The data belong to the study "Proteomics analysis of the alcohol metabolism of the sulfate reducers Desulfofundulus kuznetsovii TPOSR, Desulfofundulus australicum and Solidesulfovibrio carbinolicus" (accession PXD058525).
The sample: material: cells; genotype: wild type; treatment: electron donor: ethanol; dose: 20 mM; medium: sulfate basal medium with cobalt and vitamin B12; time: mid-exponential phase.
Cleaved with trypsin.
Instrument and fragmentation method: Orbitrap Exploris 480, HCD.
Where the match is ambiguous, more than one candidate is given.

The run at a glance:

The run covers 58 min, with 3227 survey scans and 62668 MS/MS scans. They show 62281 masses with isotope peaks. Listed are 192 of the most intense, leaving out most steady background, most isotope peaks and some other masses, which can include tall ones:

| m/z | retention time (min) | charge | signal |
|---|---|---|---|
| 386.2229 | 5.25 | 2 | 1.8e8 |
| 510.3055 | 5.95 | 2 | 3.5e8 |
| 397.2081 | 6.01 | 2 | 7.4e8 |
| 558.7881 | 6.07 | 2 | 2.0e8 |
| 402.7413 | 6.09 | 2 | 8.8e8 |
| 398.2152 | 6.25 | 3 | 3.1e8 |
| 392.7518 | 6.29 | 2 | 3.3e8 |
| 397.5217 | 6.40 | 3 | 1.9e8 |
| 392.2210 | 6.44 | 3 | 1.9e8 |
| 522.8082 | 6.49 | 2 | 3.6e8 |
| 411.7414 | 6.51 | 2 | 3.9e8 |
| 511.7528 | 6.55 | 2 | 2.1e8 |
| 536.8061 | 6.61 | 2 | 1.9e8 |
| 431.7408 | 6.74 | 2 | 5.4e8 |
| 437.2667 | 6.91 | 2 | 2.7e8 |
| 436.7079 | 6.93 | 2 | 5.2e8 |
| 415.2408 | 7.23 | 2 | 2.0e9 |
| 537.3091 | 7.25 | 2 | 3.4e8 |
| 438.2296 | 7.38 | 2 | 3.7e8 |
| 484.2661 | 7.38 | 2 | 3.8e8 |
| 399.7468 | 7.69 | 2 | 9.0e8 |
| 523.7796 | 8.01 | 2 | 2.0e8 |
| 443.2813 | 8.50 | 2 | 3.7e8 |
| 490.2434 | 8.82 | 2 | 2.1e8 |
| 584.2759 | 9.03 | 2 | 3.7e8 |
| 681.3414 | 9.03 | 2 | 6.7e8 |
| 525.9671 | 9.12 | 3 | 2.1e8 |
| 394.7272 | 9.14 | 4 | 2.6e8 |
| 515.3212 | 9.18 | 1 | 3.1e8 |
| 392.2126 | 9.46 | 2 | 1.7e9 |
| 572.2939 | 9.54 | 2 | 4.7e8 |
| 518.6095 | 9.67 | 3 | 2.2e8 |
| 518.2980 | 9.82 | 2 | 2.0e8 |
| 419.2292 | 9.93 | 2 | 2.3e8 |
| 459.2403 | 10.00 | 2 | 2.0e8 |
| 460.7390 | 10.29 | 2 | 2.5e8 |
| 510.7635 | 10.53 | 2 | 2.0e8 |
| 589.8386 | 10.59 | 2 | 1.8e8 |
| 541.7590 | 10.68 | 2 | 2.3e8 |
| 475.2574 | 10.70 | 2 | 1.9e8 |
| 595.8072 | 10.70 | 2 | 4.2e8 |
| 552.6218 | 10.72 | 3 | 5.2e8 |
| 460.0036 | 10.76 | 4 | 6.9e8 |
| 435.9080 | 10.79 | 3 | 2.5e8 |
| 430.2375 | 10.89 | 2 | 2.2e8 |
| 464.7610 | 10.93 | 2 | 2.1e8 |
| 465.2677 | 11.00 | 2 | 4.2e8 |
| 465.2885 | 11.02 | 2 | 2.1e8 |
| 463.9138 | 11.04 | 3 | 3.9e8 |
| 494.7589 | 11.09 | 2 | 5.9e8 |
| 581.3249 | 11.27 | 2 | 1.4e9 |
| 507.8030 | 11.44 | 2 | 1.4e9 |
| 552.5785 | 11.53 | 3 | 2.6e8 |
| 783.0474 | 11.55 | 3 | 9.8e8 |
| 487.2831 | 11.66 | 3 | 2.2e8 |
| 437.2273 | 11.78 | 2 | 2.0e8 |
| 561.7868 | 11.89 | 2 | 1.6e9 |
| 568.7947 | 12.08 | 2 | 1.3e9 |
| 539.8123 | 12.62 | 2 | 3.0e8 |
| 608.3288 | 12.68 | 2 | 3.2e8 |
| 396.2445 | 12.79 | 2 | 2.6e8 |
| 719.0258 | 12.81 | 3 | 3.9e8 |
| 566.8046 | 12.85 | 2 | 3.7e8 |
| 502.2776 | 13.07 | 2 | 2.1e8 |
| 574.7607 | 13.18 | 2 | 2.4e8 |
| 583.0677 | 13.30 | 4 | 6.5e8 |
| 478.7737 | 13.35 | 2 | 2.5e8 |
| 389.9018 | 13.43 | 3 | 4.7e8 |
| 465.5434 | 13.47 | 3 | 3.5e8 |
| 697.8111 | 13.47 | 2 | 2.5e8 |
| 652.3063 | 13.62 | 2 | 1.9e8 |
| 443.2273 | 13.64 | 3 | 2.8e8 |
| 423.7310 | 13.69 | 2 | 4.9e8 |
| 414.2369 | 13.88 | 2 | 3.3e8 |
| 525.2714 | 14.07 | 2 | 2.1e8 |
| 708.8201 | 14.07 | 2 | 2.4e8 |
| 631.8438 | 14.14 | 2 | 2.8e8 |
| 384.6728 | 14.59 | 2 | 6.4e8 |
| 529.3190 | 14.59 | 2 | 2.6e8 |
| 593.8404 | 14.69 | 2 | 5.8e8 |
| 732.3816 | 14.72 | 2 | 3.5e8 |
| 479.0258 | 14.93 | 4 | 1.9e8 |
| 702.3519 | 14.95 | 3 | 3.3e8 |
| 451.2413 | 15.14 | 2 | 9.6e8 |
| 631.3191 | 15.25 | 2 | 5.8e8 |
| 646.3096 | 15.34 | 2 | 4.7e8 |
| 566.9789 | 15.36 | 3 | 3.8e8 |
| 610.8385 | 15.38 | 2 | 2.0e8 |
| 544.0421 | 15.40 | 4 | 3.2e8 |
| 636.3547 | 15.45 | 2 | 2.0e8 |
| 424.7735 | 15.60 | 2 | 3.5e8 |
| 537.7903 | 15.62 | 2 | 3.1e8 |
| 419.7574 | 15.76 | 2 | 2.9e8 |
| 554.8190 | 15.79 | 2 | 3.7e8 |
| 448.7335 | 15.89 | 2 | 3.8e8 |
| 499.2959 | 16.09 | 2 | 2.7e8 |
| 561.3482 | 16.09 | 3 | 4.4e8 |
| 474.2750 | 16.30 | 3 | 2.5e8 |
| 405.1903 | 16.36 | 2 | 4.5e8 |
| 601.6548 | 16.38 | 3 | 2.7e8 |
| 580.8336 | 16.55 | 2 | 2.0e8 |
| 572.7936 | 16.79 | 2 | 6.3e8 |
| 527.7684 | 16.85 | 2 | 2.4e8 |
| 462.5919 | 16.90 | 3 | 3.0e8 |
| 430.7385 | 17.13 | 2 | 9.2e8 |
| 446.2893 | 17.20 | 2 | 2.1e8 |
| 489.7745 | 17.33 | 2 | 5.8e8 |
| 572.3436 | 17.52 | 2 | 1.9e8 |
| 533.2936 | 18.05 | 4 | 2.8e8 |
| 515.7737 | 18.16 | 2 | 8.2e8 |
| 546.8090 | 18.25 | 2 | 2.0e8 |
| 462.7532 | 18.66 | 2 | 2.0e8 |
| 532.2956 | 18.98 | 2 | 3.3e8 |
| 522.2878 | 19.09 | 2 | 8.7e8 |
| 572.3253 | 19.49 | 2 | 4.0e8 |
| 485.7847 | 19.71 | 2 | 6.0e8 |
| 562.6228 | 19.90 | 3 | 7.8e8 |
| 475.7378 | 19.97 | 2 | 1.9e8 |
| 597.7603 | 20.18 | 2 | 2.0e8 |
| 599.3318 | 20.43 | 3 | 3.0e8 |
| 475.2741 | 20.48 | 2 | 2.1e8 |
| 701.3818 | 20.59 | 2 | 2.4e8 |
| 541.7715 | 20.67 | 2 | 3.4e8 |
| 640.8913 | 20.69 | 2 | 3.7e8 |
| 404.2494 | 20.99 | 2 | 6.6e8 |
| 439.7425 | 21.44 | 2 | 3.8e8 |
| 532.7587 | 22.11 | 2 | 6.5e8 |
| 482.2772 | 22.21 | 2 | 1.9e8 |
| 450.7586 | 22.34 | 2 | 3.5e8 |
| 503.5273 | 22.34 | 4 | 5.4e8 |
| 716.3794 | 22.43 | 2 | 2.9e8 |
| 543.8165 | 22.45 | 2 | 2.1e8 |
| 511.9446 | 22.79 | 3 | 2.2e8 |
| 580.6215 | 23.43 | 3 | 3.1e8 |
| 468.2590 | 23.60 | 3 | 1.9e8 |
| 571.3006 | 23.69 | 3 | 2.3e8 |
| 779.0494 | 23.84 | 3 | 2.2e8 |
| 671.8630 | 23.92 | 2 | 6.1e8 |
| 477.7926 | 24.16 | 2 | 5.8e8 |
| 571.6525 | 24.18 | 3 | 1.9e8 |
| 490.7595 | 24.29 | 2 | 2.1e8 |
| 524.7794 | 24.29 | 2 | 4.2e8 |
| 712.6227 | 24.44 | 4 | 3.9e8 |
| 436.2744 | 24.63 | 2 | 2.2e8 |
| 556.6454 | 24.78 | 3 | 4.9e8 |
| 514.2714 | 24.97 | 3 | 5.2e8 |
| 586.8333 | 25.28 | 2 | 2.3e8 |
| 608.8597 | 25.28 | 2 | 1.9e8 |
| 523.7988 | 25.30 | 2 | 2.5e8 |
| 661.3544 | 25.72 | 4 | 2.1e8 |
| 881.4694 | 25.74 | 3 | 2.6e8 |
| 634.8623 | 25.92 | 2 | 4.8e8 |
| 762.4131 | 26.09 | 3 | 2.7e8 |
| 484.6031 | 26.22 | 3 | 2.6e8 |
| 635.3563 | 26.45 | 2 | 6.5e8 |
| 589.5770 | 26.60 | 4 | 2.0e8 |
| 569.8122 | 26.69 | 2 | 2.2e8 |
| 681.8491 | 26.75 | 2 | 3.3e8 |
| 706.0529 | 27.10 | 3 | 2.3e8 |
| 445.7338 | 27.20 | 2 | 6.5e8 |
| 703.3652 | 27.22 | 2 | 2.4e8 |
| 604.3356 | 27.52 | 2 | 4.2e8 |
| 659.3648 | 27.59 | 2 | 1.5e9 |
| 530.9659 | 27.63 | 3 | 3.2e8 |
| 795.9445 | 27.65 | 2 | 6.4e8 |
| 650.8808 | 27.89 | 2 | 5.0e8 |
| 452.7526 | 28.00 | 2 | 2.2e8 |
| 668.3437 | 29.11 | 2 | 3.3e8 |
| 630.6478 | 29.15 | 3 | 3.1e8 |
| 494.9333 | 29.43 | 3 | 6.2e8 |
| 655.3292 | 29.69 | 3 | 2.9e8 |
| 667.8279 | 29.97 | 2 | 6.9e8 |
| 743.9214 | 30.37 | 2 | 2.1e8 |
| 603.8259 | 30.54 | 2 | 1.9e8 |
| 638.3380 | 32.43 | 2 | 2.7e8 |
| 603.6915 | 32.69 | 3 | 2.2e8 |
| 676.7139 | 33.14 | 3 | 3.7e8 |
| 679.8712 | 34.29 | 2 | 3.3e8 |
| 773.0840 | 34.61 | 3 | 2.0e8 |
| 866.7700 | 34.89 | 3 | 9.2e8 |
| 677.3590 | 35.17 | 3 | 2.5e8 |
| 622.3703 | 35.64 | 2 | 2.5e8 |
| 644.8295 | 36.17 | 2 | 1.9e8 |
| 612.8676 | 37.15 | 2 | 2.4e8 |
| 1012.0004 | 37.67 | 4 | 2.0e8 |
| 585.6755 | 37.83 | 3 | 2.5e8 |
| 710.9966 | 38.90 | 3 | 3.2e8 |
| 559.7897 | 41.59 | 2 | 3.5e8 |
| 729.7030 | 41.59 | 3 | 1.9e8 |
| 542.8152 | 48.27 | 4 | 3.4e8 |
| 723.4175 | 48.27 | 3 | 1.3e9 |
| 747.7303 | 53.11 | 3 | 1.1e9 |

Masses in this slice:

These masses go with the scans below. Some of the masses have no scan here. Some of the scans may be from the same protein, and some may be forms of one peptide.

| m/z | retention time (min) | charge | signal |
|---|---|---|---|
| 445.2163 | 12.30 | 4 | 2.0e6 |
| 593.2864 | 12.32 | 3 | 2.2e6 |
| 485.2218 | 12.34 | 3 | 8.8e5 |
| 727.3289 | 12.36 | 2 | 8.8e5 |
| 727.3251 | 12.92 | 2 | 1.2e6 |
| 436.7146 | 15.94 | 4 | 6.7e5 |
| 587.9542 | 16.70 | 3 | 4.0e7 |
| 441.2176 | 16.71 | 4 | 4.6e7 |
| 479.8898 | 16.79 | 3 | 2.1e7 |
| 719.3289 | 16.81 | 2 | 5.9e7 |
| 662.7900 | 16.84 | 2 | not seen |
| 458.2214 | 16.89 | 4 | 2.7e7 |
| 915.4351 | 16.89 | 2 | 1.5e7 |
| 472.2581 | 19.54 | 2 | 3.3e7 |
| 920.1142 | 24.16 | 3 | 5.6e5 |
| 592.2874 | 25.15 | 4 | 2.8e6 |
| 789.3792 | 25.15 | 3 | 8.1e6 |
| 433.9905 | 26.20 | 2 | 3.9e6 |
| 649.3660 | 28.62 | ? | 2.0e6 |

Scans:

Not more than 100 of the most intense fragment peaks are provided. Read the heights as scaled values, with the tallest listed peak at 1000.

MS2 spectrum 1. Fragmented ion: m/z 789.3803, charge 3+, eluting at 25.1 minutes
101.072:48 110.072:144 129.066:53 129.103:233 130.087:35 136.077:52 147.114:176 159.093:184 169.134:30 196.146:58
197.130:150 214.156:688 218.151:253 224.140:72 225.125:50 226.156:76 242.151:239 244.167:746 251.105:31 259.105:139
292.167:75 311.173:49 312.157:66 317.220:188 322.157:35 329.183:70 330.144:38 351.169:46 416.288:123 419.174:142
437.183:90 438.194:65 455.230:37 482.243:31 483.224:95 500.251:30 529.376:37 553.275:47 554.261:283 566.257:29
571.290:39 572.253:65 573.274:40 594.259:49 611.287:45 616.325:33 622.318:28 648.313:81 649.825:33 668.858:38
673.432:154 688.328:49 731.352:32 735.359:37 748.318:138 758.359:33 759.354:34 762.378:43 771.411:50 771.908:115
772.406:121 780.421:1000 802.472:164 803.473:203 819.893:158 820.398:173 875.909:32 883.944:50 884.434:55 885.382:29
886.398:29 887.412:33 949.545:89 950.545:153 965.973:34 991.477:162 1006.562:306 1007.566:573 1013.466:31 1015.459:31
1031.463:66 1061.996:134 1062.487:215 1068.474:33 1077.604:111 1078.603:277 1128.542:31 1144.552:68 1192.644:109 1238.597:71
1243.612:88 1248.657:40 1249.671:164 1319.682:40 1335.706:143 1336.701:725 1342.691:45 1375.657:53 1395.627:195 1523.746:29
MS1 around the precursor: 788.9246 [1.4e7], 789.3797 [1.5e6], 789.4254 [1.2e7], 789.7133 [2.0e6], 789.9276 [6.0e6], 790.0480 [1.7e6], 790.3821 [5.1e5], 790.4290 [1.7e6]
Fragment assignments: 147.114 -> y1 +K, 244.167 -> y2 +P, 616.325 -> y6, 731.352 -> y7 +D, 991.477 -> y9 +PY, 1128.542 -> y10 +H, 649.825 -> y12(2+) +GL, 819.893 -> y16(2+), 883.944 -> y17(2+) +K, 251.105 -> b2 +YS, 437.183 -> b3 +W, 1068.474 -> b9, 1238.597 -> b11 +GL, 1375.657 -> b12 +H, 688.328 -> b12(2+), 875.909 -> b15(2+) +PYD, 1061.996 -> b19(2+), 129.103 -> y1-18, 130.087 -> y1-17, 226.156 -> y2-18, 1523.746 -> y15-18, 762.378 -> y15-18(2+), 419.174 -> b3-18, 554.261 -> b10-18(2+), 611.287 -> b11-17(2+), 110.072 -> immonium H, 136.077 -> immonium Y, 159.093 -> immonium W, 820.398 -> y16(2+) 13C
Putative peptide: YSWYKPGADGLHPYDGVTDPK 99%
From: Periplasmic [NiFe] hydrogenase large subunit (C3Y92_13770, A0A4V0YR16, Solidesulfovibrio carbinolicus)
Another precursor seems to contribute: QISGNAGFEGSIVVAK (2+, m/z 788.92): 218.151 -> y2, 242.151 -> b2, 317.220 -> y3, 329.183 -> b3, 416.288 -> y4, 500.251 -> b5, 529.376 -> y5, 571.290 -> b6, 673.432 -> y7, 802.472 -> y8, 949.545 -> y9, 1006.562 -> y10, 1077.604 -> y11, 1248.657 -> y13, 1335.706 -> y14

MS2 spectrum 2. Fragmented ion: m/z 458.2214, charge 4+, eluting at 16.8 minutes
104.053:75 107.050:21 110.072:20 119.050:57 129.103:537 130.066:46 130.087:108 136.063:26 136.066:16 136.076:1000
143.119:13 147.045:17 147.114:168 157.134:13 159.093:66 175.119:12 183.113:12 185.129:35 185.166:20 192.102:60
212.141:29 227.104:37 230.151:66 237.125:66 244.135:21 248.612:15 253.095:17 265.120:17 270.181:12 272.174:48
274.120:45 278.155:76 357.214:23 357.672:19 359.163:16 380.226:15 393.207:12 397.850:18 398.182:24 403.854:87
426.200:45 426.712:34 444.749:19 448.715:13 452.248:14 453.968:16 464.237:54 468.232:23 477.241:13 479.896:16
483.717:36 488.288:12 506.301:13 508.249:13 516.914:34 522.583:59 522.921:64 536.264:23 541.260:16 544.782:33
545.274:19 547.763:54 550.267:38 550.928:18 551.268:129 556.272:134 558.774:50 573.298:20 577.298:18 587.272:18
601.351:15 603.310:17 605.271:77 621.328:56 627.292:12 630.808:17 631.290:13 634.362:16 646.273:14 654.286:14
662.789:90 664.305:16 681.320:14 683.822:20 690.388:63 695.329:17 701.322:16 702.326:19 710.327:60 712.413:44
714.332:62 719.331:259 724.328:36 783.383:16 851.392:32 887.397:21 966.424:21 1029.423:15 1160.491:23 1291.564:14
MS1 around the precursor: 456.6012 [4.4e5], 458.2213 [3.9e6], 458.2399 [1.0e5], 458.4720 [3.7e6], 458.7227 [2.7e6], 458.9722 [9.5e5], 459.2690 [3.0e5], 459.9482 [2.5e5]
Fragment assignments: 147.114 -> y1 +K, 278.155 -> y2 +M, 464.237 -> y3 +W, 551.268 -> y4 +S, 714.332 -> y5 +Y, 357.672 -> y5(2+), 851.392 -> y6 +H, 426.200 -> y6(2+), 966.424 -> y7 +D, 483.717 -> y7(2+), 547.763 -> y8(2+) +K, 605.271 -> y9(2+) +D, 403.854 -> y9(3+), 662.789 -> y10(2+) +D, 719.331 -> y11(2+) +L, 479.896 -> y11(3+), 783.383 -> y12(2+) +K, 522.583 -> y12(3+), 556.272 -> y13(3+) +T, 265.120 -> b2 +YT, 506.301 -> b4 +KL, 621.328 -> b5 +D, 558.774 -> b9(2+), 683.822 -> b11(2+) +YS, 129.103 -> y1-18, 130.087 -> y1-17, 710.327 -> y11-18(2+), 488.288 -> b4-18, 237.125 -> a2, 453.968 -> parent-17(4+), 212.141 -> TK-18 internal, 230.151 -> TK internal, 253.095 -> DH internal, 274.120 -> SW internal, 357.214 -> KLD internal, 104.053 -> immonium M, 110.072 -> immonium H, 136.076 -> immonium Y, 159.093 -> immonium W, 522.921 -> y12(3+) 13C
Putative peptide: YTKLDDKDHYSWMK 99%
From: Periplasmic [NiFe] hydrogenase large subunit (C3Y92_13770, A0A4V0YR16, Solidesulfovibrio carbinolicus)

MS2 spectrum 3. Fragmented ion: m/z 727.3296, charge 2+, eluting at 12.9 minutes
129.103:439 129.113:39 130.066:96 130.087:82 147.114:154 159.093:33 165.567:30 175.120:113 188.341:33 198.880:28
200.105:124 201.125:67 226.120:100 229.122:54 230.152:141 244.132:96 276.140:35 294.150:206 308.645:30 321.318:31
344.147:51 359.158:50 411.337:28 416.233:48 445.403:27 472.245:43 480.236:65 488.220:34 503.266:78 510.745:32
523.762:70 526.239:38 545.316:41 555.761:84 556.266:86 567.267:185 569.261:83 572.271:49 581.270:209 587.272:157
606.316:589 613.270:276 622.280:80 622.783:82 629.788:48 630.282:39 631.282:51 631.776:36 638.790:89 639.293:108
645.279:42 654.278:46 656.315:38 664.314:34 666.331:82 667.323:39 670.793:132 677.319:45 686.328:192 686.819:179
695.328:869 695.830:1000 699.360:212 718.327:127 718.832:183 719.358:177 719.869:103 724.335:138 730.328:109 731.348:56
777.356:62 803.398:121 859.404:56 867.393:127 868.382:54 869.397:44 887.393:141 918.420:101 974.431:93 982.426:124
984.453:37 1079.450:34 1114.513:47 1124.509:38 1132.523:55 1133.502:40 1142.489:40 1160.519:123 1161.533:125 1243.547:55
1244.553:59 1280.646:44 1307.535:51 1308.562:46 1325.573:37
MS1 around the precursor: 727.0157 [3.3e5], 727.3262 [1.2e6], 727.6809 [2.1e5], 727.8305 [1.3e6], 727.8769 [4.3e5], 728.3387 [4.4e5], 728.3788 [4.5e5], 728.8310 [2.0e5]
Fragment assignments: 147.114 -> y1 +K, 294.150 -> y2 +M(ox), 480.236 -> y3 +W, 567.267 -> y4 +S, 730.328 -> y5 +Y, 867.393 -> y6 +H, 982.426 -> y7 +D, 555.761 -> y8(2+) +K, 613.270 -> y9(2+) +D, 670.793 -> y10(2+) +D, 229.122 -> b2 +LD, 344.147 -> b3 +D, 472.245 -> b4 +K, 587.272 -> b5 +D, 724.335 -> b6 +H, 887.393 -> b7 +Y, 974.431 -> b8 +S, 1160.519 -> b9 +W, 1307.535 -> b10 +M(ox), 654.278 -> b10(2+), 129.103 -> y1-18, 130.087 -> y1-17, 230.152 -> y2-64, 276.140 -> y2-18, 416.233 -> y3-64, 503.266 -> y4-64, 666.331 -> y5-64, 918.420 -> y7-64, 523.762 -> y8-64(2+), 638.790 -> y10-64(2+), 569.261 -> b5-18, 869.397 -> b7-18, 1142.489 -> b9-18, 1243.547 -> b10-64, 645.279 -> b10-18(2+), 201.125 -> a2, 859.404 -> a7, 1132.523 -> a9, 695.328 -> parent-64(2+), 718.327 -> parent-18(2+), 718.832 -> parent-17(2+), 359.158 -> DDK internal, 159.093 -> immonium W, 556.266 -> y8(2+) 13C, 639.293 -> y10-64(2+) 13C, 695.830 -> parent-64(2+) 13C, 1244.553 -> b10-64 13C
Putative peptide: LDDKDHYSWM(ox)K 99%
From: Periplasmic [NiFe] hydrogenase large subunit (C3Y92_13770, A0A4V0YR16, Solidesulfovibrio carbinolicus)

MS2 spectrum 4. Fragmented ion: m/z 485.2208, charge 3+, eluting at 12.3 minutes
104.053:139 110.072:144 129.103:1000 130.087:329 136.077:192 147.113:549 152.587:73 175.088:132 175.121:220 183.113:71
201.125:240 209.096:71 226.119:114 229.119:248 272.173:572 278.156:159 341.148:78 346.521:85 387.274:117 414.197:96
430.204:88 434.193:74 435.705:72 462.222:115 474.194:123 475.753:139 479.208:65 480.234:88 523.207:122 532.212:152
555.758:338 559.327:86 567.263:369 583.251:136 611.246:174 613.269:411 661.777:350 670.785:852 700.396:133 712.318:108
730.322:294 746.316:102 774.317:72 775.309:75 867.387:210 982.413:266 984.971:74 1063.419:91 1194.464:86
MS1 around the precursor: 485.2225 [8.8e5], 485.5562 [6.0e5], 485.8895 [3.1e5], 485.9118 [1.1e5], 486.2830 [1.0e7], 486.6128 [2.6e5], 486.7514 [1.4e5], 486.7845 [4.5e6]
Same neutral mass as scan 3, in a different charge state. Shared peaks include scan 3's y3, y4, y5, y6, y7, y8(2+), y9(2+) and y10(2+).
Fragment assignments: 147.113 -> y1 +K, 480.234 -> y3 +WM(ox), 567.263 -> y4 +S, 730.322 -> y5 +Y, 867.387 -> y6 +H, 434.193 -> y6(2+), 982.413 -> y7 +D, 555.758 -> y8(2+) +K, 613.269 -> y9(2+) +D, 670.785 -> y10(2+) +D, 229.119 -> b2 +LD, 129.103 -> y1-18, 130.087 -> y1-17, 462.222 -> y3-18, 712.318 -> y5-18, 661.777 -> y10-18(2+), 201.125 -> a2, 104.053 -> immonium M, 110.072 -> immonium H, 136.077 -> immonium Y
Putative peptide: LDDKDHYSWM(ox)K 90%; else LDDKDHYSW(ox)MK 5%
From: Periplasmic [NiFe] hydrogenase large subunit (C3Y92_13770, A0A4V0YR16, Solidesulfovibrio carbinolicus)

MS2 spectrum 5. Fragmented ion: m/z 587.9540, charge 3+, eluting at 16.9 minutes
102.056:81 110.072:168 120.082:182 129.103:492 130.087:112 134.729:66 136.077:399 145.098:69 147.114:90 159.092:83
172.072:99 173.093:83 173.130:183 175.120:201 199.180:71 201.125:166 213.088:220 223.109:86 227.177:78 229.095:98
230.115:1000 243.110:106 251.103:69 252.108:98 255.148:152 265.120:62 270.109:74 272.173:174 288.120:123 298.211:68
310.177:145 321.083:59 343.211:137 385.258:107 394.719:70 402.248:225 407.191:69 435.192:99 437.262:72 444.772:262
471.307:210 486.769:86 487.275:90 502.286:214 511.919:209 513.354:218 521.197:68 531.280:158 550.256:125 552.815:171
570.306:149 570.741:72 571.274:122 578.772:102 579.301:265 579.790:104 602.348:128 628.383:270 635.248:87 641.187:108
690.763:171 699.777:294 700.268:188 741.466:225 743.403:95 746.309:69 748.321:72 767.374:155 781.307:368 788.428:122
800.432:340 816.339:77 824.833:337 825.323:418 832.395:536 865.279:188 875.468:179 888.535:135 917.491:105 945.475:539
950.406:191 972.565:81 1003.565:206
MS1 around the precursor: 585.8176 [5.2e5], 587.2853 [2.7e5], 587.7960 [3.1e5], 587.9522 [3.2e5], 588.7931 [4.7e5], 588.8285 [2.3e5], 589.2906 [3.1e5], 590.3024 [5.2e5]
Against scan 3, the neutral mass is about 308.20 Da heavier. Shifted by that mass, divided by the ion's charge: that scan's y2 to 602.348 (y5 here), y3 to 788.428 (y6 here), y4 to 875.468 (y7 here), y9(2+) to 767.374 (y12(2+) here).
Fragment assignments: 175.120 -> y1 +R, 272.173 -> y2 +P, 343.211 -> y3 +A, 471.307 -> y4 +K, 602.348 -> y5 +M, 788.428 -> y6 +W, 394.719 -> y6(2+), 875.468 -> y7 +S, 767.374 -> y12(2+), 511.919 -> y12(3+), 550.256 -> y13(3+) +D, 255.148 -> y2-17, 435.192 -> b7-18(2+), 201.125 -> a2, 110.072 -> immonium H, 136.077 -> immonium Y, 159.092 -> immonium W
Putative peptide: LDDKDHYSWMKAPR 99%
From: Periplasmic [NiFe] hydrogenase large subunit (C3Y92_13770, A0A4V0YR16, Solidesulfovibrio carbinolicus)

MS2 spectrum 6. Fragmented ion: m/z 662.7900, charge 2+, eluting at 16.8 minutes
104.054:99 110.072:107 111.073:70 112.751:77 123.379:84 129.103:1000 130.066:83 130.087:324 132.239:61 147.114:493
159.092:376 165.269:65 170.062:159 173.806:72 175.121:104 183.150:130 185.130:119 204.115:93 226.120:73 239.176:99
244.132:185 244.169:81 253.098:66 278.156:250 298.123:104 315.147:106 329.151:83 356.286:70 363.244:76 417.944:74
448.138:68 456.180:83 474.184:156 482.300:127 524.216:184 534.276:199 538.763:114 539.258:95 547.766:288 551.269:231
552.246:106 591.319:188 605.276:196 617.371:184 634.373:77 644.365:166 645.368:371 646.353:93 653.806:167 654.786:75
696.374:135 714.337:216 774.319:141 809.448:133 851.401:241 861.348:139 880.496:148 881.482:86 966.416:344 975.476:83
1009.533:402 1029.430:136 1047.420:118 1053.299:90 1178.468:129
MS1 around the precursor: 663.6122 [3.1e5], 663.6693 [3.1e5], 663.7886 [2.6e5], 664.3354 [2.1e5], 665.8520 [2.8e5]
Against scan 2, the neutral mass is about 505.29 Da lighter. Shared peaks include that scan's y1, y2, y4, y5, y6, y7, y8(2+) and y9(2+).
Fragment assignments: 147.114 -> y1 +K, 278.156 -> y2 +M, 551.269 -> y4 +SW, 714.337 -> y5 +Y, 851.401 -> y6 +H, 966.416 -> y7 +D, 547.766 -> y8(2+) +K, 605.276 -> y9(2+) +D, 474.184 -> b4, 774.319 -> b6 +HY, 861.348 -> b7 +S, 1047.420 -> b8 +W, 524.216 -> b8(2+), 1178.468 -> b9 +M, 129.103 -> y1-18, 130.087 -> y1-17, 538.763 -> y8-18(2+), 539.258 -> y8-17(2+), 456.180 -> b4-18, 1029.430 -> b8-18, 244.132 -> DK internal, 104.054 -> immonium M, 110.072 -> immonium H, 159.092 -> immonium W
Putative peptide: DDKDHYSWMK 99%
From: Periplasmic [NiFe] hydrogenase large subunit (C3Y92_13770, A0A4V0YR16, Solidesulfovibrio carbinolicus)

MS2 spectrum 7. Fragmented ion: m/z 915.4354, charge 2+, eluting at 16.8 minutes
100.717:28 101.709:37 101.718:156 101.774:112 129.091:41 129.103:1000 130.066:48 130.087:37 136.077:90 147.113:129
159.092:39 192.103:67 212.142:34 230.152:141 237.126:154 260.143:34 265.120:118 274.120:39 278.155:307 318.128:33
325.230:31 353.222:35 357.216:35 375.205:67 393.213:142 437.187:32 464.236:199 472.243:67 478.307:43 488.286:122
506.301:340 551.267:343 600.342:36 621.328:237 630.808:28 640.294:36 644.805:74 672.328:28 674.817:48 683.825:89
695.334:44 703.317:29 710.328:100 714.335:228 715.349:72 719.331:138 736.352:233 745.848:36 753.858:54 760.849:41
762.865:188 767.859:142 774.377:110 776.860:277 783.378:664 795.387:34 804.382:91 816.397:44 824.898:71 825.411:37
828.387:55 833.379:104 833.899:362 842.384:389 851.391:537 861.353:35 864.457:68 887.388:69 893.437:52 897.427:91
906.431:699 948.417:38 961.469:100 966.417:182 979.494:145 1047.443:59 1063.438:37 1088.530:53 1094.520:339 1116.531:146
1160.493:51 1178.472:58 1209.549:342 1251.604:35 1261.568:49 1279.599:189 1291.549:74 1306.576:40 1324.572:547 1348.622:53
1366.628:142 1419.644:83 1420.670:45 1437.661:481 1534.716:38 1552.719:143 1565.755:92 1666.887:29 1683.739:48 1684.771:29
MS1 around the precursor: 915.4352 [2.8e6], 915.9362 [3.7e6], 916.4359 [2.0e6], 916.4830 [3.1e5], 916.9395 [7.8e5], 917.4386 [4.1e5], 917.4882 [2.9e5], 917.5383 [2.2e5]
The same neutral mass as scan 2, in a different charge state and at about the same time. The peaks in common include scan 2's y2, y3, y4, y5, y6, y7, y11(2+) and y12(2+).
Fragment assignments: 147.113 -> y1 +K, 278.155 -> y2 +M, 464.236 -> y3 +W, 551.267 -> y4 +S, 714.335 -> y5 +Y, 851.391 -> y6 +H, 966.417 -> y7 +D, 1094.520 -> y8 +K, 1209.549 -> y9 +D, 1324.572 -> y10 +D, 1437.661 -> y11 +L, 719.331 -> y11(2+), 1565.755 -> y12 +K, 783.378 -> y12(2+), 833.899 -> y13(2+) +T, 265.120 -> b2 +YT, 393.213 -> b3 +K, 506.301 -> b4 +L, 621.328 -> b5 +D, 736.352 -> b6 +D, 864.457 -> b7 +K, 979.494 -> b8 +D, 1116.531 -> b9 +H, 1279.599 -> b10 +Y, 640.294 -> b10(2+), 1366.628 -> b11 +S, 683.825 -> b11(2+), 1552.719 -> b12 +W, 776.860 -> b12(2+), 1683.739 -> b13 +M, 842.384 -> b13(2+), 129.103 -> y1-18, 130.087 -> y1-17, 260.143 -> y2-18, 833.379 -> y6-18, 948.417 -> y7-18, 1306.576 -> y10-18, 1419.644 -> y11-18, 710.328 -> y11-18(2+), 774.377 -> y12-18(2+), 824.898 -> y13-18(2+), 375.205 -> b3-18, 488.286 -> b4-18, 961.469 -> b8-18, 1348.622 -> b11-18, 674.817 -> b11-18(2+), 1534.716 -> b12-18, 767.859 -> b12-18(2+), 237.126 -> a2, 478.307 -> a4, 1251.604 -> a10, 906.431 -> parent-18(2+), 212.142 -> TK-18 internal, 230.152 -> TK internal, 274.120 -> SW internal, 318.128 -> WM internal, 357.216 -> KLD internal, 437.187 -> YSW internal, 472.243 -> KLDD internal, 136.077 -> immonium Y, 159.092 -> immonium W
Putative peptide: YTKLDDKDHYSWMK 99%
From: Periplasmic [NiFe] hydrogenase large subunit (C3Y92_13770, A0A4V0YR16, Solidesulfovibrio carbinolicus)

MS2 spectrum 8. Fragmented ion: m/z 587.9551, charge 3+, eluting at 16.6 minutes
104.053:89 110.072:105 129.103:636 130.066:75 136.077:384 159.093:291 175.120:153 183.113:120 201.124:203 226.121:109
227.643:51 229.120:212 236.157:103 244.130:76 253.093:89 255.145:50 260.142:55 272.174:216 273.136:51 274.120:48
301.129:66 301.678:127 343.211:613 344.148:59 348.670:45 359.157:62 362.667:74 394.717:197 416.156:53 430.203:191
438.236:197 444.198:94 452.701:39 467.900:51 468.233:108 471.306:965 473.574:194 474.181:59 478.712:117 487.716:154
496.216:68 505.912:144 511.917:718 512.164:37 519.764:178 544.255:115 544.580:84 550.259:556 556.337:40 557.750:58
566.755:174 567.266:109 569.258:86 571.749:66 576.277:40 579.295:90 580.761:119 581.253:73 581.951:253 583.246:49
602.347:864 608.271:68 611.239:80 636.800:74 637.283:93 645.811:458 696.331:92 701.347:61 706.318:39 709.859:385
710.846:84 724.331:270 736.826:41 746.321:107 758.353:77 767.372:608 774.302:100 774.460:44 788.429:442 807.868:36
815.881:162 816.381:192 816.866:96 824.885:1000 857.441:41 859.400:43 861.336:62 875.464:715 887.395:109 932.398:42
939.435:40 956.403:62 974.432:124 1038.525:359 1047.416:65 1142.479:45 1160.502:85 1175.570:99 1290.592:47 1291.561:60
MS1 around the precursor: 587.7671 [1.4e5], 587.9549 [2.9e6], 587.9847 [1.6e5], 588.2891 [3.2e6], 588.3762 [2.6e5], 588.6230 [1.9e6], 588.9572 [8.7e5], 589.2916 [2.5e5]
The same precursor as scan 5 and at about the same time. Recurring here: scan 5's y4, y5, y6, y6(2+), y7, y12(2+), y12(3+) and y13(3+).
Fragment assignments: 175.120 -> y1 +R, 272.174 -> y2 +P, 343.211 -> y3 +A, 471.306 -> y4 +K, 236.157 -> y4(2+), 602.347 -> y5 +M, 301.678 -> y5(2+), 788.429 -> y6 +W, 394.717 -> y6(2+), 875.464 -> y7 +S, 438.236 -> y7(2+), 1038.525 -> y8 +Y, 519.764 -> y8(2+), 645.811 -> y10(2+) +DH, 709.859 -> y11(2+) +K, 473.574 -> y11(3+), 767.372 -> y12(2+) +D, 511.917 -> y12(3+), 824.885 -> y13(2+) +D, 550.259 -> y13(3+), 229.120 -> b2 +LD, 344.148 -> b3 +D, 724.331 -> b6 +KDH, 362.667 -> b6(2+), 887.395 -> b7 +Y, 444.198 -> b7(2+), 974.432 -> b8 +S, 487.716 -> b8(2+), 1160.502 -> b9 +W, 580.761 -> b9(2+), 1291.561 -> b10 +M, 255.145 -> y2-17, 227.643 -> y4-17(2+), 857.441 -> y7-18, 579.295 -> y9-18(2+), 636.800 -> y10-18(2+), 701.347 -> y11-17(2+), 815.881 -> y13-18(2+), 816.381 -> y13-17(2+), 569.258 -> b5-18, 706.318 -> b6-18, 478.712 -> b8-18(2+), 571.749 -> b9-18(2+), 201.124 -> a2, 696.331 -> a6, 859.400 -> a7, 581.951 -> parent-18(3+), 244.130 -> DK internal, 253.093 -> DH internal, 260.142 -> MK internal, 273.136 -> HY-28 internal, 274.120 -> SW internal, 301.129 -> HY internal, 359.157 -> DDK internal, 416.156 -> DHY internal, 496.216 -> DKDH internal, 544.255 -> KDHY internal, 104.053 -> immonium M, 110.072 -> immonium H, 136.077 -> immonium Y, 159.093 -> immonium W
Putative peptide: LDDKDHYSWMKAPR 99%
From: Periplasmic [NiFe] hydrogenase large subunit (C3Y92_13770, A0A4V0YR16, Solidesulfovibrio carbinolicus)

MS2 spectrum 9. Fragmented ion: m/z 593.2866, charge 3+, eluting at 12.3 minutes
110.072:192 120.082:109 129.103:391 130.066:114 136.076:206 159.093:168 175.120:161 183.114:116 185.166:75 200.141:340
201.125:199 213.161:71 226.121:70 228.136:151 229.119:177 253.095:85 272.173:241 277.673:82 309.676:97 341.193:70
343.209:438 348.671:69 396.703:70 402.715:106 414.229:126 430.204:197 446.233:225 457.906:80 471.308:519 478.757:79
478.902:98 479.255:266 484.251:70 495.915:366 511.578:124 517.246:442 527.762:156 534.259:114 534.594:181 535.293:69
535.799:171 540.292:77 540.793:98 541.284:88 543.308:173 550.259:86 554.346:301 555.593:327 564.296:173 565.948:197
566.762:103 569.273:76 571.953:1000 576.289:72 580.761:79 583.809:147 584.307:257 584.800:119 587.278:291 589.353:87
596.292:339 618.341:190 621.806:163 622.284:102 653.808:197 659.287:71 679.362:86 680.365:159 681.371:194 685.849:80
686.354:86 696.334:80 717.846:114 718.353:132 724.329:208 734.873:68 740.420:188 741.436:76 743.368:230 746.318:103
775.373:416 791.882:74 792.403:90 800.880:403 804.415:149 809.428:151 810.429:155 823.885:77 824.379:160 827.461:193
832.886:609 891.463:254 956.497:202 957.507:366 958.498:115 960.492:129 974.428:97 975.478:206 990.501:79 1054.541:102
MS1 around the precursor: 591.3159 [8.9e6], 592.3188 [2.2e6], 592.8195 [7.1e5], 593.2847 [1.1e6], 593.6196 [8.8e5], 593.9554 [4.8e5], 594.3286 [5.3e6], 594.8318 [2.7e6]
Against scan 8, the neutral mass is about 15.99 Da heavier. Recurring here: that scan's b2, b6, b8, b9(2+), y1, y2, y3 and y4. Shifted by that mass, divided by the ion's charge: scan 8's y5 to 618.341, y5(2+) to 309.676, y6 to 804.415, y6(2+) to 402.715, y7 to 891.463.
Fragment assignments: 175.120 -> y1 +R, 272.173 -> y2 +P, 343.209 -> y3 +A, 471.308 -> y4 +K, 618.341 -> y5 +M(ox), 309.676 -> y5(2+), 804.415 -> y6 +W, 402.715 -> y6(2+), 891.463 -> y7 +S, 446.233 -> y7(2+), 1054.541 -> y8 +Y, 527.762 -> y8(2+), 596.292 -> y9(2+) +H, 653.808 -> y10(2+) +D, 717.846 -> y11(2+) +K, 478.902 -> y11(3+), 775.373 -> y12(2+) +D, 517.246 -> y12(3+), 832.886 -> y13(2+) +D, 555.593 -> y13(3+), 229.119 -> b2 +LD, 587.278 -> b5 +DKD, 724.329 -> b6 +H, 974.428 -> b8 +YS, 580.761 -> b9(2+) +W, 554.346 -> y5-64, 740.420 -> y6-64, 827.461 -> y7-64, 414.229 -> y7-64(2+), 564.296 -> y9-64(2+), 621.806 -> y10-64(2+), 743.368 -> y12-64(2+), 800.880 -> y13-64(2+), 823.885 -> y13-18(2+), 824.379 -> y13-17(2+), 201.125 -> a2, 696.334 -> a6, 571.953 -> parent-64(3+), 110.072 -> immonium H, 136.076 -> immonium Y, 159.093 -> immonium W, 718.353 -> y11(2+) 13C
Putative peptide: LDDKDHYSWM(ox)KAPR 99%
From: Periplasmic [NiFe] hydrogenase large subunit (C3Y92_13770, A0A4V0YR16, Solidesulfovibrio carbinolicus)

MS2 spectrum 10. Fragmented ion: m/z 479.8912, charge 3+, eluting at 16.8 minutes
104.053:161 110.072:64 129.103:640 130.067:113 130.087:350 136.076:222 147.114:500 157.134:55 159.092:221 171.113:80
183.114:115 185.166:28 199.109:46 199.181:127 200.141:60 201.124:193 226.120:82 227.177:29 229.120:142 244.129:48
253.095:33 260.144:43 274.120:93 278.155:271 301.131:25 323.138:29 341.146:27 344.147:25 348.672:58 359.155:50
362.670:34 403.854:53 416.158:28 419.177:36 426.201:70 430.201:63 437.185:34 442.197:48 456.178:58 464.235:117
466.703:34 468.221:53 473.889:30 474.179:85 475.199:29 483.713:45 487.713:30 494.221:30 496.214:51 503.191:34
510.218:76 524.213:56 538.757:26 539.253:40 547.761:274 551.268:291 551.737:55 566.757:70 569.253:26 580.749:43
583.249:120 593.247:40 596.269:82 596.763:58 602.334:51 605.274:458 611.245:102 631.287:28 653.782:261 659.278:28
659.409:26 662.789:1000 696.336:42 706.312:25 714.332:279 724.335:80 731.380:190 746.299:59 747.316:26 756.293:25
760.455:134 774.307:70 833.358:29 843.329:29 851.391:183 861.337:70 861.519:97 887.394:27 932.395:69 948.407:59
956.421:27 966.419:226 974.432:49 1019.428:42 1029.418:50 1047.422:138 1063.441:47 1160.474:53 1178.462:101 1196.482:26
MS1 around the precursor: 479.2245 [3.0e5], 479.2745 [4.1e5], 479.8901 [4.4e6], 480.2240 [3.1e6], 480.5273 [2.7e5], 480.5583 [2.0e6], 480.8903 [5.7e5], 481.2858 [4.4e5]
Against scan 4, the neutral mass is about 15.99 Da lighter. The peaks in common include scan 4's b2 and y1. Shifted by that mass, divided by the ion's charge: scan 4's y3 to 464.235, y4 to 551.268, y5 to 714.332, y6 to 851.391, y6(2+) to 426.201.
Fragment assignments: 147.114 -> y1 +K, 278.155 -> y2 +M, 464.235 -> y3 +W, 551.268 -> y4 +S, 714.332 -> y5 +Y, 851.391 -> y6 +H, 426.201 -> y6(2+), 966.419 -> y7 +D, 483.713 -> y7(2+), 547.761 -> y8(2+) +K, 605.274 -> y9(2+) +D, 403.854 -> y9(3+), 662.789 -> y10(2+) +D, 442.197 -> y10(3+), 229.120 -> b2 +LD, 344.147 -> b3 +D, 724.335 -> b6 +KDH, 362.670 -> b6(2+), 887.394 -> b7 +Y, 974.432 -> b8 +S, 487.713 -> b8(2+), 129.103 -> y1-18, 130.087 -> y1-17, 260.144 -> y2-18, 948.407 -> y7-18, 475.199 -> y7-17(2+), 538.757 -> y8-18(2+), 539.253 -> y8-17(2+), 596.269 -> y9-18(2+), 596.763 -> y9-17(2+), 653.782 -> y10-18(2+), 956.421 -> b8-18, 201.124 -> a2, 696.336 -> a6, 473.889 -> parent-18(3+), 244.129 -> DK internal, 253.095 -> DH internal, 274.120 -> SW internal, 301.131 -> HY internal, 359.155 -> DDK internal, 416.158 -> DHY internal, 437.185 -> YSW internal, 496.214 -> DKDH internal, 503.191 -> DHYS internal, 104.053 -> immonium M, 110.072 -> immonium H, 136.076 -> immonium Y, 159.092 -> immonium W
Putative peptide: LDDKDHYSWMK 99%
From: Periplasmic [NiFe] hydrogenase large subunit (C3Y92_13770, A0A4V0YR16, Solidesulfovibrio carbinolicus)

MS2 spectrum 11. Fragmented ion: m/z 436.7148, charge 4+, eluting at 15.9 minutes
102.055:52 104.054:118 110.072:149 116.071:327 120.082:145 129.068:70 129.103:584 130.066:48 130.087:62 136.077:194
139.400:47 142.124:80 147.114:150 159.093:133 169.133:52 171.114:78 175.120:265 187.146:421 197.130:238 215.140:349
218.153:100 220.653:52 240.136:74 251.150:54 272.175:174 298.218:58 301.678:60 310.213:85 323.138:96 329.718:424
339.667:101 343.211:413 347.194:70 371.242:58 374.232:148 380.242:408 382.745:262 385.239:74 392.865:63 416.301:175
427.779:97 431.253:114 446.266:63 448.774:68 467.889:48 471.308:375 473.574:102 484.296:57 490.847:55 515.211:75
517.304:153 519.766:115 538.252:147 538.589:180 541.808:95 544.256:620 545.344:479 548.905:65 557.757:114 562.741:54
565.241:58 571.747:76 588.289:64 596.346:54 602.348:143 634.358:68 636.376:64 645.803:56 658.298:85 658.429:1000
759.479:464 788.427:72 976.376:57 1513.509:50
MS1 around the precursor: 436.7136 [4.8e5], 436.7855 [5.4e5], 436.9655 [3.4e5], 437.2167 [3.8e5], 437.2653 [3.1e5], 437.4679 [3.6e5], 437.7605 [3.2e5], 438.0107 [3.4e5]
Fragment assignments: 175.120 -> y1 +R, 272.175 -> y2 +P, 343.211 -> y3 +A, 471.308 -> y4 +K, 602.348 -> y5 +M, 301.678 -> y5(2+), 788.427 -> y6 +W, 519.766 -> y8(2+) +YS, 588.289 -> y9(2+) +H, 645.803 -> y10(2+) +D, 473.574 -> y11(3+) +K, 544.256 -> y13(3+) +DD(-h2o), 571.747 -> b9(2+), 467.889 -> b11(3+) +MK, 562.741 -> b9-18(2+), 104.054 -> immonium M, 110.072 -> immonium H, 136.077 -> immonium Y, 159.093 -> immonium W
Putative peptide: LDD(-h2o)KDHYSWMKAPR 40%; else LD(-h2o)DKDHYSWMKAPR 35%; else LDDKD(-h2o)HYSWMKAPR 15%
From: Periplasmic [NiFe] hydrogenase large subunit (C3Y92_13770, A0A4V0YR16, Solidesulfovibrio carbinolicus)

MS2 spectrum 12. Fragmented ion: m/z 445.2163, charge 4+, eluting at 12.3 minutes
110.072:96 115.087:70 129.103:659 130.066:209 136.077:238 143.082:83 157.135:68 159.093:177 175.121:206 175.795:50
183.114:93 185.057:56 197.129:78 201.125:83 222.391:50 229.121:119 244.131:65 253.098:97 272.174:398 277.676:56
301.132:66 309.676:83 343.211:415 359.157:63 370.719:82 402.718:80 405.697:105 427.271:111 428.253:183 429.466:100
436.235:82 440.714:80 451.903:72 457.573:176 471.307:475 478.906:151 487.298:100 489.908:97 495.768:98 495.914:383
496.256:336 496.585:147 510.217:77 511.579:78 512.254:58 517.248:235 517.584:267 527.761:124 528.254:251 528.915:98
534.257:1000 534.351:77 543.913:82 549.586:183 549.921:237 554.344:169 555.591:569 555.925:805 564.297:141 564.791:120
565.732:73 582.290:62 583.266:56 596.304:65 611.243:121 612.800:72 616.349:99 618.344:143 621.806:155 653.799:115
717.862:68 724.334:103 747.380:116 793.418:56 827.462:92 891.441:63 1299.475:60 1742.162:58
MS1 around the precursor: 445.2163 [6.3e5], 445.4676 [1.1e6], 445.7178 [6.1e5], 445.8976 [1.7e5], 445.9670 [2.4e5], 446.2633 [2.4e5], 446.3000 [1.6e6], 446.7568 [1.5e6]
The same neutral mass as scan 9, in a different charge state and at about the same time. Shared peaks include that scan's y6(2+), y8(2+), y9(2+), y10(2+), y11(2+), y11(3+), y12(3+) and y13(3+).
Fragment assignments: 175.121 -> y1 +R, 272.174 -> y2 +P, 343.211 -> y3 +A, 471.307 -> y4 +K, 618.344 -> y5 +M(ox), 309.676 -> y5(2+), 402.718 -> y6(2+) +W, 891.441 -> y7 +S, 527.761 -> y8(2+) +Y, 596.304 -> y9(2+) +H, 653.799 -> y10(2+) +D, 717.862 -> y11(2+) +K, 478.906 -> y11(3+), 517.248 -> y12(3+) +D, 555.591 -> y13(3+) +D, 229.121 -> b2 +LD, 724.334 -> b6, 554.344 -> y5-64, 277.676 -> y5-64(2+), 370.719 -> y6-64(2+), 827.462 -> y7-64, 495.768 -> y8-64(2+), 564.297 -> y9-64(2+), 621.806 -> y10-64(2+), 201.125 -> a2, 440.714 -> parent-18(4+), 359.157 -> DDK internal, 110.072 -> immonium H, 136.077 -> immonium Y, 159.093 -> immonium W, 517.584 -> y12(3+) 13C, 555.925 -> y13(3+) 13C
Putative peptide: LDDKDHYSWM(ox)KAPR 99%
From: Periplasmic [NiFe] hydrogenase large subunit (C3Y92_13770, A0A4V0YR16, Solidesulfovibrio carbinolicus)

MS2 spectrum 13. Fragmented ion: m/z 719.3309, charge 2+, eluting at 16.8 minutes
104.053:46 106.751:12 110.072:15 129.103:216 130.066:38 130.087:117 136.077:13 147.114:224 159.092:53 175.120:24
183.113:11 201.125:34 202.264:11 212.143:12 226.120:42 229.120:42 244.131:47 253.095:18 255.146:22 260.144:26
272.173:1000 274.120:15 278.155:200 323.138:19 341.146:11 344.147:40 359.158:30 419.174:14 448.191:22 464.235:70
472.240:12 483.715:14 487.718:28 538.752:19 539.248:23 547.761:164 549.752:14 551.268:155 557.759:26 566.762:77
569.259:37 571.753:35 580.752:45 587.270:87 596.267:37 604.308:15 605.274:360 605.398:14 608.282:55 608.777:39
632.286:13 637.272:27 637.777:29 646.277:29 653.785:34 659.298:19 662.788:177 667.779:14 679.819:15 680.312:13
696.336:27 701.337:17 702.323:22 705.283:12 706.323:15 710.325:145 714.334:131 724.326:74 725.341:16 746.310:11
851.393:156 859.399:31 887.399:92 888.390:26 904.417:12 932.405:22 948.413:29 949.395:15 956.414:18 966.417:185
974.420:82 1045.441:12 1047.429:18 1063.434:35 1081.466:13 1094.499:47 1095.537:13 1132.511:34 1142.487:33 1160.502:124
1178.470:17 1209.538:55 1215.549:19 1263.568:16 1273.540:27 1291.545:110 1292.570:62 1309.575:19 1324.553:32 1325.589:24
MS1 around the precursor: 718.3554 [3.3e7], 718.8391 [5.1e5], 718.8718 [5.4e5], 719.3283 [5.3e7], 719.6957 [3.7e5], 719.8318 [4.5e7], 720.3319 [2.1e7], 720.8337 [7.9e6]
Same neutral mass as scan 10, at another charge and at about the same time. The peaks in common include scan 10's y4, y5, y6, y7, y7(2+), y8(2+), y9(2+) and y10(2+).
Fragment assignments: 147.114 -> y1 +K, 278.155 -> y2 +M, 464.235 -> y3 +W, 551.268 -> y4 +S, 714.334 -> y5 +Y, 851.393 -> y6 +H, 966.417 -> y7 +D, 483.715 -> y7(2+), 547.761 -> y8(2+) +K, 1209.538 -> y9 +D, 605.274 -> y9(2+), 1324.553 -> y10 +D, 662.788 -> y10(2+), 229.120 -> b2 +LD, 344.147 -> b3 +D, 472.240 -> b4 +K, 587.270 -> b5 +D, 724.326 -> b6 +H, 887.399 -> b7 +Y, 974.420 -> b8 +S, 487.718 -> b8(2+), 1160.502 -> b9 +W, 580.752 -> b9(2+), 1291.545 -> b10 +M, 646.277 -> b10(2+), 129.103 -> y1-18, 130.087 -> y1-17, 260.144 -> y2-18, 948.413 -> y7-18, 949.395 -> y7-17, 538.752 -> y8-18(2+), 539.248 -> y8-17(2+), 596.267 -> y9-18(2+), 653.785 -> y10-18(2+), 569.259 -> b5-18, 706.323 -> b6-18, 956.414 -> b8-18, 1142.487 -> b9-18, 571.753 -> b9-18(2+), 1273.540 -> b10-18, 637.272 -> b10-18(2+), 201.125 -> a2, 696.336 -> a6, 859.399 -> a7, 1132.511 -> a9, 710.325 -> parent-18(2+), 244.131 -> DK internal, 253.095 -> DH internal, 274.120 -> SW internal, 359.158 -> DDK internal, 104.053 -> immonium M, 110.072 -> immonium H, 136.077 -> immonium Y, 159.092 -> immonium W, 637.777 -> b10-18(2+) 13C
Putative peptide: LDDKDHYSWMK 99%
From: Periplasmic [NiFe] hydrogenase large subunit (C3Y92_13770, A0A4V0YR16, Solidesulfovibrio carbinolicus)

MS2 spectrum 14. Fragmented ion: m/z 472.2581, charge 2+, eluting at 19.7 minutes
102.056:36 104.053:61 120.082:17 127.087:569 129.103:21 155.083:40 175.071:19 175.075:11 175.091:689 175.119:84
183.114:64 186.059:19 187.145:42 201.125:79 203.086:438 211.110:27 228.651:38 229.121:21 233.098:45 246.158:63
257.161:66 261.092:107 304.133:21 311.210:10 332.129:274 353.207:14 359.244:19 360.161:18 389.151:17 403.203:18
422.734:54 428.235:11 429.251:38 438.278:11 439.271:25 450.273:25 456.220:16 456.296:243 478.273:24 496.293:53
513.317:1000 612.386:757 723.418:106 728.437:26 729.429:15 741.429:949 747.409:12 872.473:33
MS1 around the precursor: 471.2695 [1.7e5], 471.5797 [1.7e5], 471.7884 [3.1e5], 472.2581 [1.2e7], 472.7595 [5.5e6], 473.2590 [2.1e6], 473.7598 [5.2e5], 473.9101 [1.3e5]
Fragment assignments: 175.119 -> y1 +R, 246.158 -> y2 +A, 359.244 -> y3 +L, 456.296 -> y4 +P, 228.651 -> y4(2+), 513.317 -> y5 +G, 257.161 -> y5(2+), 612.386 -> y6 +V, 741.429 -> y7 +E, 872.473 -> y8 +M, 203.086 -> b2 +AM, 332.129 -> b3 +E, 439.271 -> y4-17, 496.293 -> y5-17, 723.418 -> y7-18, 175.091 -> a2, 304.133 -> a3, 127.087 -> GP-28 internal, 155.083 -> GP internal, 201.125 -> EV-28 internal, 211.110 -> EV-18 internal, 229.121 -> EV internal, 233.098 -> ME-28 internal, 261.092 -> ME internal, 360.161 -> MEV internal, 102.056 -> immonium E, 104.053 -> immonium M
Putative peptide: AMEVGPLAR 99%
From: Periplasmic [NiFe] hydrogenase large subunit (C3Y92_13770, A0A4V0YR16, Solidesulfovibrio carbinolicus)

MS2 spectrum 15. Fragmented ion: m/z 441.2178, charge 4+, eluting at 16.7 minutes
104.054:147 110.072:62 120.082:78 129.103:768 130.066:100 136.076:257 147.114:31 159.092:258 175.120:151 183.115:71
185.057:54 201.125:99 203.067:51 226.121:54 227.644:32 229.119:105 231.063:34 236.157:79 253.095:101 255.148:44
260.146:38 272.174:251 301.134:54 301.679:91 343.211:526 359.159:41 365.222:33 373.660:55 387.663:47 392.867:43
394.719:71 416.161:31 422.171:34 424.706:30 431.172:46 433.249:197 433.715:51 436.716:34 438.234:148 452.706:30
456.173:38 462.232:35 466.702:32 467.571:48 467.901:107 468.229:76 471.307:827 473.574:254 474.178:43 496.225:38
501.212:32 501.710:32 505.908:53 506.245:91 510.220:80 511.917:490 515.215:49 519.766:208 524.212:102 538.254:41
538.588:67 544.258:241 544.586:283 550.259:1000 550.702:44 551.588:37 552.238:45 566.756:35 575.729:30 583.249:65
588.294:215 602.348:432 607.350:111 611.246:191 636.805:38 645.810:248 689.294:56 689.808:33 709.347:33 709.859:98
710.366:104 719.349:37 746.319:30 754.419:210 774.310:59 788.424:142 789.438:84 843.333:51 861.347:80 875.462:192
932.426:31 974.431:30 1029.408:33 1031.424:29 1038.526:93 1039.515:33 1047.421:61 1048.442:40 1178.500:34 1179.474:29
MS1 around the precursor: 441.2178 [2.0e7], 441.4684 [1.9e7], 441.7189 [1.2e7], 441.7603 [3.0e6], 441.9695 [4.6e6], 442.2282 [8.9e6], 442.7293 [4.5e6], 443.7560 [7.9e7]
Same neutral mass as scan 8, at another charge and at about the same time. The peaks in common include that scan's y7(2+), y8, y8(2+), y10(2+), y11(2+), y11(3+), y12(3+) and y13(3+).
Fragment assignments: 175.120 -> y1 +R, 272.174 -> y2 +P, 343.211 -> y3 +A, 471.307 -> y4 +K, 236.157 -> y4(2+), 602.348 -> y5 +M, 301.679 -> y5(2+), 788.424 -> y6 +W, 394.719 -> y6(2+), 875.462 -> y7 +S, 438.234 -> y7(2+), 1038.526 -> y8 +Y, 519.766 -> y8(2+), 588.294 -> y9(2+) +H, 645.810 -> y10(2+) +D, 709.859 -> y11(2+) +K, 473.574 -> y11(3+), 511.917 -> y12(3+) +D, 550.259 -> y13(3+) +D, 229.119 -> b2 +LD, 974.431 -> b8, 255.148 -> y2-17, 227.644 -> y4-17(2+), 636.805 -> y10-18(2+), 201.125 -> a2, 436.716 -> parent-18(4+), 203.067 -> DD-28 internal, 231.063 -> DD internal, 253.095 -> DH internal, 260.146 -> MK internal, 301.134 -> HY internal, 359.159 -> DDK internal, 416.161 -> DHY internal, 544.258 -> KDHY internal, 104.054 -> immonium M, 110.072 -> immonium H, 136.076 -> immonium Y, 159.092 -> immonium W, 710.366 -> y11(2+) 13C
Putative peptide: LDDKDHYSWMKAPR 99%
From: Periplasmic [NiFe] hydrogenase large subunit (C3Y92_13770, A0A4V0YR16, Solidesulfovibrio carbinolicus)

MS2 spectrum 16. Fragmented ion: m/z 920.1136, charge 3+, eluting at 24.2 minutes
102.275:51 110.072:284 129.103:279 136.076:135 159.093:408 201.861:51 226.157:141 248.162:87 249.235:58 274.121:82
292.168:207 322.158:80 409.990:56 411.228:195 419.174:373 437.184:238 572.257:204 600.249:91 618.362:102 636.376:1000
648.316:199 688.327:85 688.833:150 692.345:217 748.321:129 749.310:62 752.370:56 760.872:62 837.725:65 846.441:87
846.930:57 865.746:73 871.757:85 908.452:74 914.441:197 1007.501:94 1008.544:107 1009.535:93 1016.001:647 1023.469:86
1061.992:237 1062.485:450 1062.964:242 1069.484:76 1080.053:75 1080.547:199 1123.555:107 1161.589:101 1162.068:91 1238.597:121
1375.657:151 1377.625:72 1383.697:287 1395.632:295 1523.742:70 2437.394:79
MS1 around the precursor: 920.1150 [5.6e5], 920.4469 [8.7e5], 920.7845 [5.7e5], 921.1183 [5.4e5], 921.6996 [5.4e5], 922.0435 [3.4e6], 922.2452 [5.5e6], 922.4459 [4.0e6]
Relative to scan 1, this peptide measures about 392.20 Da heavier. The peaks in common include that scan's b3, b11, b12, b12(2+) and b19(2+). Shifted by that mass, divided by the ion's charge: that scan's y2 to 636.376 (y5 here), y6 to 1008.544 (y9 here), y7 to 1123.555 (y10 here), y9 to 1383.697 (y12 here), y16(2+) to 1016.001 (y19(2+) here).
Fragment assignments: 248.162 -> y2 +TK, 411.228 -> y3 +Y, 636.376 -> y5 +PK, 1008.544 -> y9, 1123.555 -> y10 +D, 1383.697 -> y12 +PY, 692.345 -> y12(2+), 760.872 -> y13(2+) +H, 1016.001 -> y19(2+), 1080.053 -> y20(2+) +K, 1161.589 -> y21(2+) +Y, 437.184 -> b3 +YSW, 600.249 -> b4 +Y, 1238.597 -> b11, 1375.657 -> b12 +H, 688.327 -> b12(2+), 1061.992 -> b19(2+), 129.103 -> y1-18, 618.362 -> y5-18, 752.370 -> y13-17(2+), 1007.501 -> y19-17(2+), 419.174 -> b3-18, 572.257 -> a4, 914.441 -> parent-17(3+), 226.157 -> KP internal, 274.121 -> SW internal, 292.168 -> YK internal, 110.072 -> immonium H, 136.076 -> immonium Y, 159.093 -> immonium W, 1062.485 -> b19(2+) 13C
Putative peptide: YSWYKPGADGLHPYDGVTDPKYTK 90%
From: Periplasmic [NiFe] hydrogenase large subunit (C3Y92_13770, A0A4V0YR16, Solidesulfovibrio carbinolicus)

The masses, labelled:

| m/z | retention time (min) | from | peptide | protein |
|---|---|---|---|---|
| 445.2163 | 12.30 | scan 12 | LDDKDHYSWM(ox)KAPR | Periplasmic [NiFe] hydrogenase large subunit (A0A4V0YR16) |
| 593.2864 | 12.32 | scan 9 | LDDKDHYSWM(ox)KAPR | Periplasmic [NiFe] hydrogenase large subunit (A0A4V0YR16) |
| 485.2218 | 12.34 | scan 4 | LDDKDHYSWM(ox)K (site uncertain) | Periplasmic [NiFe] hydrogenase large subunit (A0A4V0YR16) |
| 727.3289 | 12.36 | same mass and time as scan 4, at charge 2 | LDDKDHYSWM(ox)K (site uncertain) | Periplasmic [NiFe] hydrogenase large subunit (A0A4V0YR16) |
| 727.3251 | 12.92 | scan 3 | LDDKDHYSWM(ox)K | Periplasmic [NiFe] hydrogenase large subunit (A0A4V0YR16) |
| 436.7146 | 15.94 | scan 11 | LDD(-h2o)KDHYSWMKAPR (site uncertain) | Periplasmic [NiFe] hydrogenase large subunit (A0A4V0YR16) |
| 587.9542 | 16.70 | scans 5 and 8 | LDDKDHYSWMKAPR | Periplasmic [NiFe] hydrogenase large subunit (A0A4V0YR16) |
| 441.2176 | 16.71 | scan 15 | LDDKDHYSWMKAPR | Periplasmic [NiFe] hydrogenase large subunit (A0A4V0YR16) |
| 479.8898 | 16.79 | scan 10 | LDDKDHYSWMK | Periplasmic [NiFe] hydrogenase large subunit (A0A4V0YR16) |
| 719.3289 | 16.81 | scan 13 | LDDKDHYSWMK | Periplasmic [NiFe] hydrogenase large subunit (A0A4V0YR16) |
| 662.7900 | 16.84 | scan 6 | DDKDHYSWMK | Periplasmic [NiFe] hydrogenase large subunit (A0A4V0YR16) |
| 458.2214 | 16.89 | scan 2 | YTKLDDKDHYSWMK | Periplasmic [NiFe] hydrogenase large subunit (A0A4V0YR16) |
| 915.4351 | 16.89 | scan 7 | YTKLDDKDHYSWMK | Periplasmic [NiFe] hydrogenase large subunit (A0A4V0YR16) |
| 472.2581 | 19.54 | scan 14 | AMEVGPLAR | Periplasmic [NiFe] hydrogenase large subunit (A0A4V0YR16) |
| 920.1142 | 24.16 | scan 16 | YSWYKPGADGLHPYDGVTDPKYTK | Periplasmic [NiFe] hydrogenase large subunit (A0A4V0YR16) |
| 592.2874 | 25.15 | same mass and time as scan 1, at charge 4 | YSWYKPGADGLHPYDGVTDPK | Periplasmic [NiFe] hydrogenase large subunit (A0A4V0YR16) |
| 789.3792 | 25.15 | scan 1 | YSWYKPGADGLHPYDGVTDPK | Periplasmic [NiFe] hydrogenase large subunit (A0A4V0YR16) |
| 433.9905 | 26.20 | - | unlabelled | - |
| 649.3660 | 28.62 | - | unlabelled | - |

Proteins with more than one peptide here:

- Scans 1, 2, 3, 4, 5, 6, 7, 8, 9, 10, 11, 12, 13, 14, 15 and 16: 7 peptides of Periplasmic [NiFe] hydrogenase large subunit (C3Y92_13770, A0A4V0YR16, Solidesulfovibrio carbinolicus). These scans cover residues 338-375 and 380-388 of its 564 residues.